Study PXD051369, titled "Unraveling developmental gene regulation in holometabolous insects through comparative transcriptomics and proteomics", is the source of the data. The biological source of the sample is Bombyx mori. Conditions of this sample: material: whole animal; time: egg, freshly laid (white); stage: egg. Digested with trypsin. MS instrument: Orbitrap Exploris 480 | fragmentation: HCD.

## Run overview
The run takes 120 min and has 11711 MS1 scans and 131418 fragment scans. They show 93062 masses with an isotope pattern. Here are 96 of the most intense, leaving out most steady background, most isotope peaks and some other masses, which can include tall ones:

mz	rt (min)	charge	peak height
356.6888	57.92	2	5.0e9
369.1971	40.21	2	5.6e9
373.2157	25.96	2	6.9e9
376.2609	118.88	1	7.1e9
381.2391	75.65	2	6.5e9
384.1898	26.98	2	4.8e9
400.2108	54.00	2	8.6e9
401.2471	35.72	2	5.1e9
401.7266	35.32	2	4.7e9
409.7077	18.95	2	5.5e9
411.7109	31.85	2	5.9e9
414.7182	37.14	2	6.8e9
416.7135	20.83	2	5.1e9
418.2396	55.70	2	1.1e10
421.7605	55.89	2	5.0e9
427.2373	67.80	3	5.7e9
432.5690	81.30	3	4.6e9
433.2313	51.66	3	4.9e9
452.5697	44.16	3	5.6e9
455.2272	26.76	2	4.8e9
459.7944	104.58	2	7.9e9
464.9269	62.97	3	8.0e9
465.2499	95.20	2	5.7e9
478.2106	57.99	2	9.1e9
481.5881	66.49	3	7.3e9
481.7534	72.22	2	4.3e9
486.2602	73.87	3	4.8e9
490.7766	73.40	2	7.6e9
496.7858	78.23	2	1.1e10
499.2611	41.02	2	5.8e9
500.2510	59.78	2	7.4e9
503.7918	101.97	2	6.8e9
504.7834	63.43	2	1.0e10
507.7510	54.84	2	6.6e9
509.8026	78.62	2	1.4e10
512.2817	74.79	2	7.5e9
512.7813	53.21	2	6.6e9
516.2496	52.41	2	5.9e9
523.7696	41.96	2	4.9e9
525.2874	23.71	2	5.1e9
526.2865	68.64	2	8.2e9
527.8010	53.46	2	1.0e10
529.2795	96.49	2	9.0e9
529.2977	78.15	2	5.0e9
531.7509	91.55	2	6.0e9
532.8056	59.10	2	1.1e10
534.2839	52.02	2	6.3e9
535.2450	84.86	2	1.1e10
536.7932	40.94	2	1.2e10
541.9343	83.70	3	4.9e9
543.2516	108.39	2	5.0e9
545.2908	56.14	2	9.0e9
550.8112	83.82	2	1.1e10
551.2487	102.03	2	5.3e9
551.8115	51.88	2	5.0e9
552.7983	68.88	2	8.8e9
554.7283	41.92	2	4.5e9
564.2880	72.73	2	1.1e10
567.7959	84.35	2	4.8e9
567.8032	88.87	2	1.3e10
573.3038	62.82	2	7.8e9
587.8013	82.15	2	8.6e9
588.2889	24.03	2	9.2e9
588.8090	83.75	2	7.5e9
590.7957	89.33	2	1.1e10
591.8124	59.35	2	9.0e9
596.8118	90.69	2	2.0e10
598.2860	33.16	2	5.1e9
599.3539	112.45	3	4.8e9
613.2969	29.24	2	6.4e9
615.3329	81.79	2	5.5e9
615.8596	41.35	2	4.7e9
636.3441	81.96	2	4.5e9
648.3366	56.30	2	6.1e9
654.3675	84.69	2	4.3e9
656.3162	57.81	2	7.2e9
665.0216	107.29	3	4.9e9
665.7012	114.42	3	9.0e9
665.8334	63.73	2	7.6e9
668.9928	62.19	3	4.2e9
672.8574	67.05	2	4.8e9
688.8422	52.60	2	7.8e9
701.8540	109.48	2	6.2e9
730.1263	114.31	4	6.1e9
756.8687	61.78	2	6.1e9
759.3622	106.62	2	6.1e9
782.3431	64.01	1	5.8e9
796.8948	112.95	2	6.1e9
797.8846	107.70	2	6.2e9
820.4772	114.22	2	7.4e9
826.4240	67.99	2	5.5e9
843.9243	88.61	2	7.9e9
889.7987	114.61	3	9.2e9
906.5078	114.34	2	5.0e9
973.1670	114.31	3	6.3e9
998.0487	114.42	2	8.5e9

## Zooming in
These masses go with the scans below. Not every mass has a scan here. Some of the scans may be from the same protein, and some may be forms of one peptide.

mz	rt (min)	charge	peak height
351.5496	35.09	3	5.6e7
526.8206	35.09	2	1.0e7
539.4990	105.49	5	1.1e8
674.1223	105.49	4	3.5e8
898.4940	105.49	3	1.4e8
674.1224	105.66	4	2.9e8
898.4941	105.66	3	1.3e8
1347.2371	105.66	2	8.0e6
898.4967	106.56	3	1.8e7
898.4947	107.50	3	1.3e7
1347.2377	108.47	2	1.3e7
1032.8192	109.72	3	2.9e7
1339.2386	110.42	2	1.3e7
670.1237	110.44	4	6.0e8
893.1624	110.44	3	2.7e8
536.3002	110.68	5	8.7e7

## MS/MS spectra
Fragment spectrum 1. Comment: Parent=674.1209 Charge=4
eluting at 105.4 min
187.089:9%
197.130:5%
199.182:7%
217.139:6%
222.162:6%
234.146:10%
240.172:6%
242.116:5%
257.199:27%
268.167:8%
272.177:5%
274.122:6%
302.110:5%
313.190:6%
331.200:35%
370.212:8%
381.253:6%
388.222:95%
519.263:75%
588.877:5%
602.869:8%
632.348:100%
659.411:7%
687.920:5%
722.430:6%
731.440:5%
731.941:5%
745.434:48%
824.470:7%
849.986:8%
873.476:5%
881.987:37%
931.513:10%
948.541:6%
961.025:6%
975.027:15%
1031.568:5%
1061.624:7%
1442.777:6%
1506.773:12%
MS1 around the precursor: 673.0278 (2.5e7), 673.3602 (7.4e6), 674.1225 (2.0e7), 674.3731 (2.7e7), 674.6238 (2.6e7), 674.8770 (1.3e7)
Assignment: KKPVALLM[+15.9949]HGLLGSADDWLLMGPSK
ID confidence: 99%
Assigned peaks:
* 632.348 = y6
* 388.222 = y4
* 519.263 = y5
* 745.434 = y7
* 881.987 = b17++
* 331.200 = y3
* 257.199 = b2
* 975.027 = b18++
* 931.513 = y8
* 234.146 = y2
* 370.212 = y4-H2O
* 602.869 = b11++
* 268.167 = int. PVA
* 659.411 = b12++
* 824.470 = b16++
* 722.430 = b14-H2O++
* 381.253 = int. PVAL
* 313.190 = y3-H2O
* 240.172 = b2-NH3
* 242.116 = int. GPS
* 873.476 = b17-NH3++
* 197.130 = int. PV
* 731.941 = b14++ 13C
* 731.440 = b14++
* 1031.568 = b19++
* 687.920 = b13++

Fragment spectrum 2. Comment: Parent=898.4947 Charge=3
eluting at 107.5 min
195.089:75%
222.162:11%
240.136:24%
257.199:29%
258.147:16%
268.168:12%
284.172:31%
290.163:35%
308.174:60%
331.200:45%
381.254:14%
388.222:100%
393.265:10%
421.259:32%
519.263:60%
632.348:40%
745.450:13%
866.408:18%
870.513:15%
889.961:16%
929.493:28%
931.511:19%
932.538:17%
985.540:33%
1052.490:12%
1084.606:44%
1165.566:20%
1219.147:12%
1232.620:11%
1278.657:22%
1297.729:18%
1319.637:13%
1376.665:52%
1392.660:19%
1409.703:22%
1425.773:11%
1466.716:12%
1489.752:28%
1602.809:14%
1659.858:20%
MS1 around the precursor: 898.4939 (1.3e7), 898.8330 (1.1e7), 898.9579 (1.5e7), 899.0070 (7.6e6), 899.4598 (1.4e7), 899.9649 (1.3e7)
The same neutral mass as scan 1, in a different charge state, but 2 min later. The peaks in common include that scan's b2, y3, y4, y5, y6 and y8.
Assignment: KKPVALLM[+15.9949]HGLLGSADDWLLMGPSK
ID confidence: 99%
Assigned peaks:
* 388.222 = y4
* 195.089 = int. HG
* 308.174 = int. HGL
* 519.263 = y5
* 1376.665 = y13
* 331.200 = y3
* 632.348 = y6
* 421.259 = int. HGLL
* 257.199 = b2
* 1489.752 = y14
* 240.136 = int. LGS-H2O
* 1659.858 = y16
* 931.511 = y8
* 258.147 = int. LGS
* 889.961 = y17-H2O++
* 1602.809 = y15
* 381.254 = int. PVAL
* 1319.637 = y12
* 1219.147 = y23++
* 268.168 = int. PVA
* 1232.620 = y11

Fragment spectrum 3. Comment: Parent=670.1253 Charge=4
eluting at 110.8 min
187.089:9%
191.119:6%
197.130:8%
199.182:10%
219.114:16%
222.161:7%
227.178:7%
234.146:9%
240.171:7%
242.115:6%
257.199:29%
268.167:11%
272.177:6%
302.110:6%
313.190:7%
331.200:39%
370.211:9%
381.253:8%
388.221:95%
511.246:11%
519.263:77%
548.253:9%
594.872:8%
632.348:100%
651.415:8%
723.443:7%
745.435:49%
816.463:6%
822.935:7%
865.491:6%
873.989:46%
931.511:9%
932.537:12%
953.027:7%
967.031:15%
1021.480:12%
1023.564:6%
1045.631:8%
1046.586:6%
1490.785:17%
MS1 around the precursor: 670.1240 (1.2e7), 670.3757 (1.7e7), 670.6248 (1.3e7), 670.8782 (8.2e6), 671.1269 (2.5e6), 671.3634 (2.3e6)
Compared with scan 1, the neutral mass is about 15.98 Da lighter. The peaks in common include that scan's b2, y2, y3, y4, y5, y6, y7 and y8. Shifted by that mass, divided by the ion's charge: scan 1's b11++ to 594.872, b12++ to 651.415, b14++ to 723.443, b17++ to 873.989, b18++ to 967.031.
Assignment: KKPVALLMHGLLGSADDWLLMGPSK
ID confidence: 99%
Assigned peaks:
* 632.348 = y6
* 388.221 = y4
* 519.263 = y5
* 745.435 = y7
* 873.989 = b17++
* 331.200 = y3
* 257.199 = b2
* 967.031 = b18++
* 268.167 = int. PVA
* 199.182 = int. LL-CO
* 234.146 = y2
* 370.211 = y4-H2O
* 931.511 = y8
* 197.130 = int. PV
* 651.415 = b12++
* 594.872 = b11++
* 381.253 = int. PVAL
* 227.178 = int. LL
* 313.190 = y3-H2O
* 723.443 = b14++
* 240.171 = b2-NH3
* 242.115 = int. GPS
* 1023.564 = b19++

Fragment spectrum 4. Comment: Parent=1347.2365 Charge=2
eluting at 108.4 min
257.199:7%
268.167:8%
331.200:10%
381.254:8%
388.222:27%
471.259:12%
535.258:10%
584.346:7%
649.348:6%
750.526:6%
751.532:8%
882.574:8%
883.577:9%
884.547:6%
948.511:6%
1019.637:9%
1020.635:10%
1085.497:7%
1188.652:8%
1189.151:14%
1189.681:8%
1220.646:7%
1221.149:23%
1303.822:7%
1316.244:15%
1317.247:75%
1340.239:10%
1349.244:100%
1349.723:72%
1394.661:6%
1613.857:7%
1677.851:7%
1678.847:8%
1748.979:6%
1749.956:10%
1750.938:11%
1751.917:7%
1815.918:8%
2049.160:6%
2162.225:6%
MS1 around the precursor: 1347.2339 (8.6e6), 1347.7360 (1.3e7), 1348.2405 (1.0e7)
The same neutral mass as scan 2, in a different charge state. A modification may sit on another residue here, which would move the fragments between the two sites. The peaks in common include scan 2's b2, y3 and y4.
Assignment: KKPVALLMHGLLGSADDWLLM[+15.9949]GPSK
ID confidence: 60%
Assigned peaks:
* 388.222 = y4
* 471.259 = y5-CH4SO
* 535.258 = y5
* 331.200 = y3
* 257.199 = b2
* 584.346 = y6-CH4SO
* 750.526 = b7

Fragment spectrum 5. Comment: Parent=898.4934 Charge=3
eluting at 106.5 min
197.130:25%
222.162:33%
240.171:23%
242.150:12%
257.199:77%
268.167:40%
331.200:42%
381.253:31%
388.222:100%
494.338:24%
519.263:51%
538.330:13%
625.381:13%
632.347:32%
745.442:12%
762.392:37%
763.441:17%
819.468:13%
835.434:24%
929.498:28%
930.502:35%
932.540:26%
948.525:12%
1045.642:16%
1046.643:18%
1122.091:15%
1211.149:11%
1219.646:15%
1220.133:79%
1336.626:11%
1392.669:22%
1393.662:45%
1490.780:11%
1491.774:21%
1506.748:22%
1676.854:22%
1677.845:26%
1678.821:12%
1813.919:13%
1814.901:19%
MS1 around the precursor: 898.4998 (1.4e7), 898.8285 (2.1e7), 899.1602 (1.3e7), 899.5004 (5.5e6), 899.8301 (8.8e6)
The same neutral mass as scan 1, at another charge. Recurring here: that scan's b2, y3, y4, y5 and y6.
Assignment: KKPVALLM[+15.9949]HGLLGSADDWLLMGPSK
ID confidence: 60%
Alternatives: KKPVALLMHGLLGSADDW[+15.9949]LLMGPSK - 25%
Localization is not certain.
Assigned peaks for the first candidate:
* 388.222 = y4
* 257.199 = b2
* 519.263 = y5
* 331.200 = y3
* 268.167 = int. PVA
* 632.347 = y6
* 381.253 = int. PVAL
* 494.338 = int. PVALL
* 240.171 = b2-NH3

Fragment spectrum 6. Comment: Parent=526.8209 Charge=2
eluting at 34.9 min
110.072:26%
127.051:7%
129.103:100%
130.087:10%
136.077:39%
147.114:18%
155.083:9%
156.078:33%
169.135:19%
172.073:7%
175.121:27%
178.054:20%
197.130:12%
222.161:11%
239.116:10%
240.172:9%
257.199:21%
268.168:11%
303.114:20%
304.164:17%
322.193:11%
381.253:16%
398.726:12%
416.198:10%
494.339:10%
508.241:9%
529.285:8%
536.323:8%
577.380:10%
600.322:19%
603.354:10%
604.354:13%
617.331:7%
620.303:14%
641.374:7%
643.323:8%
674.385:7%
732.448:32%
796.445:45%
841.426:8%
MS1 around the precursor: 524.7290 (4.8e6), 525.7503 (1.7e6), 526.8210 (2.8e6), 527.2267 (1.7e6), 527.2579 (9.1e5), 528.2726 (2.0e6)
Assignment: KKPVALLM[+15.9949]H
ID confidence: 98%
Assigned peaks:
* 796.445 = y7
* 156.078 = y1
* 732.448 = y7-CH4SO
* 110.072 = H immonium
* 257.199 = b2
* 303.114 = y2
* 600.322 = y5
* 381.253 = int. PVAL
* 398.726 = y7++
* 268.168 = int. PVA
* 494.339 = int. PVALL
* 416.198 = y3
* 239.116 = y2-CH4SO
* 240.172 = b2-NH3
* 529.285 = y4
* 536.323 = y5-CH4SO
* 641.374 = int. PVALLM[+15.9949]

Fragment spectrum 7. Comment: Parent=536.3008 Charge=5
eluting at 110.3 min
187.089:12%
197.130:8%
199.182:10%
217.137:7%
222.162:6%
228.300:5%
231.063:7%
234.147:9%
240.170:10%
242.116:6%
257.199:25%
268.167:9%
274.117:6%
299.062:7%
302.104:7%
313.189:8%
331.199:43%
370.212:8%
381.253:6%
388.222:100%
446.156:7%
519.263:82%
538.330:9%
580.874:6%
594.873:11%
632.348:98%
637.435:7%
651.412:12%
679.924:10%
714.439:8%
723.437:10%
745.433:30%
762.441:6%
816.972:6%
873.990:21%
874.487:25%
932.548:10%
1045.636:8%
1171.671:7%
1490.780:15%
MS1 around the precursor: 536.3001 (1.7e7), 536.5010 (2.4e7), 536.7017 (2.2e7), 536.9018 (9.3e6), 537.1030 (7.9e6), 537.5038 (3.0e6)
The same neutral mass as scan 3, at another charge and at about the same time. Shared peaks include scan 3's b14++, b17++, y2, y3, y4, y5, y6 and y7.
Assignment: KKPVALLMHGLLGSADDWLLMGPSK
ID confidence: 99%
Assigned peaks:
* 388.222 = y4
* 632.348 = y6
* 519.263 = y5
* 331.199 = y3
* 745.433 = y7
* 257.199 = b2
* 874.487 = b17++ 13C
* 873.990 = b17++
* 651.412 = b12++
* 594.873 = b11++
* 679.924 = b13++
* 723.437 = b14++
* 240.170 = b2-NH3
* 234.147 = y2
* 268.167 = int. PVA
* 538.330 = b10++
* 197.130 = int. PV
* 313.189 = y3-H2O
* 714.439 = b14-H2O++
* 370.212 = y4-H2O
* 231.063 = int. DD
* 242.116 = int. GPS
* 381.253 = int. PVAL

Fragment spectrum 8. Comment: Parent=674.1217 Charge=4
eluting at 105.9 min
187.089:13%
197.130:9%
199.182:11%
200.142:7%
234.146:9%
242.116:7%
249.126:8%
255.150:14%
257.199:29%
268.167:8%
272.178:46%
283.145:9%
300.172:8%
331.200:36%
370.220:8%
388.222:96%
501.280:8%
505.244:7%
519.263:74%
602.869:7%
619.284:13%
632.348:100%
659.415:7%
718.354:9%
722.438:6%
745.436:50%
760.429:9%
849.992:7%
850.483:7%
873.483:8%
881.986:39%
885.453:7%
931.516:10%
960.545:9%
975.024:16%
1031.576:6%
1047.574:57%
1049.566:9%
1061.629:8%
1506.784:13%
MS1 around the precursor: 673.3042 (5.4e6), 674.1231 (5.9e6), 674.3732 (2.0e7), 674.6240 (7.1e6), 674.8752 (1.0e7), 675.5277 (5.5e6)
Same precursor as scan 1. Shared peaks include that scan's b19++, y2, y3, y4, y5, y6, y7 and y8.
Assignment: KKPVALLM[+15.9949]HGLLGSADDWLLMGPSK
ID confidence: 90%
Assigned peaks:
* 632.348 = y6
* 388.222 = y4
* 519.263 = y5
* 745.436 = y7
* 272.178 = int. WL-CO
* 881.986 = b17++
* 331.200 = y3
* 257.199 = b2
* 975.024 = b18++
* 931.516 = y8
* 234.146 = y2
* 197.130 = int. PV
* 300.172 = int. WL
* 268.167 = int. PVA
* 659.415 = b12++
* 242.116 = int. GPS
* 602.869 = b11++
* 1031.576 = b19++
* 722.438 = b14-H2O++

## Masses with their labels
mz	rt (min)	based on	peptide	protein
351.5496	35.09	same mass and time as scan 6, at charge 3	KKPVALLM[+15.9949]H	Egg-specific protein (Q17219)
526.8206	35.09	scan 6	KKPVALLM[+15.9949]H	Egg-specific protein (Q17219)
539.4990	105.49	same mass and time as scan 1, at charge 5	KKPVALLM[+15.9949]HGLLGSADDWLLMGPSK	Egg-specific protein (Q17219)
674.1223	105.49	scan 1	KKPVALLM[+15.9949]HGLLGSADDWLLMGPSK	Egg-specific protein (Q17219)
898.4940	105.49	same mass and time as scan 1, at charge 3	KKPVALLM[+15.9949]HGLLGSADDWLLMGPSK	Egg-specific protein (Q17219)
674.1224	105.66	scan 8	KKPVALLM[+15.9949]HGLLGSADDWLLMGPSK	Egg-specific protein (Q17219)
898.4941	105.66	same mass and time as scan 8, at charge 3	KKPVALLM[+15.9949]HGLLGSADDWLLMGPSK	Egg-specific protein (Q17219)
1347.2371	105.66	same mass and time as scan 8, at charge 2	KKPVALLM[+15.9949]HGLLGSADDWLLMGPSK	Egg-specific protein (Q17219)
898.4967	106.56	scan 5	KKPVALLM[+15.9949]HGLLGSADDWLLMGPSK (site uncertain)	Egg-specific protein (Q17219)
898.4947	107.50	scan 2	KKPVALLM[+15.9949]HGLLGSADDWLLMGPSK	Egg-specific protein (Q17219)
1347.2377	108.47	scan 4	KKPVALLMHGLLGSADDWLLM[+15.9949]GPSK (uncertain)	Egg-specific protein (Q17219), if the peptide is right
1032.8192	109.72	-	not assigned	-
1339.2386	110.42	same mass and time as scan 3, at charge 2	KKPVALLMHGLLGSADDWLLMGPSK	Egg-specific protein (Q17219)
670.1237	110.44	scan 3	KKPVALLMHGLLGSADDWLLMGPSK	Egg-specific protein (Q17219)
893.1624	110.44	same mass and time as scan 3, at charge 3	KKPVALLMHGLLGSADDWLLMGPSK	Egg-specific protein (Q17219)
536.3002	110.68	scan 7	KKPVALLMHGLLGSADDWLLMGPSK	Egg-specific protein (Q17219)

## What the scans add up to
- Scans 1, 2, 3, 5, 6, 7 and 8: 2 peptides of Egg-specific protein (693022, Q17219). These scans cover residues 232-256 of its 559 residues. Scan 4 may belong here too.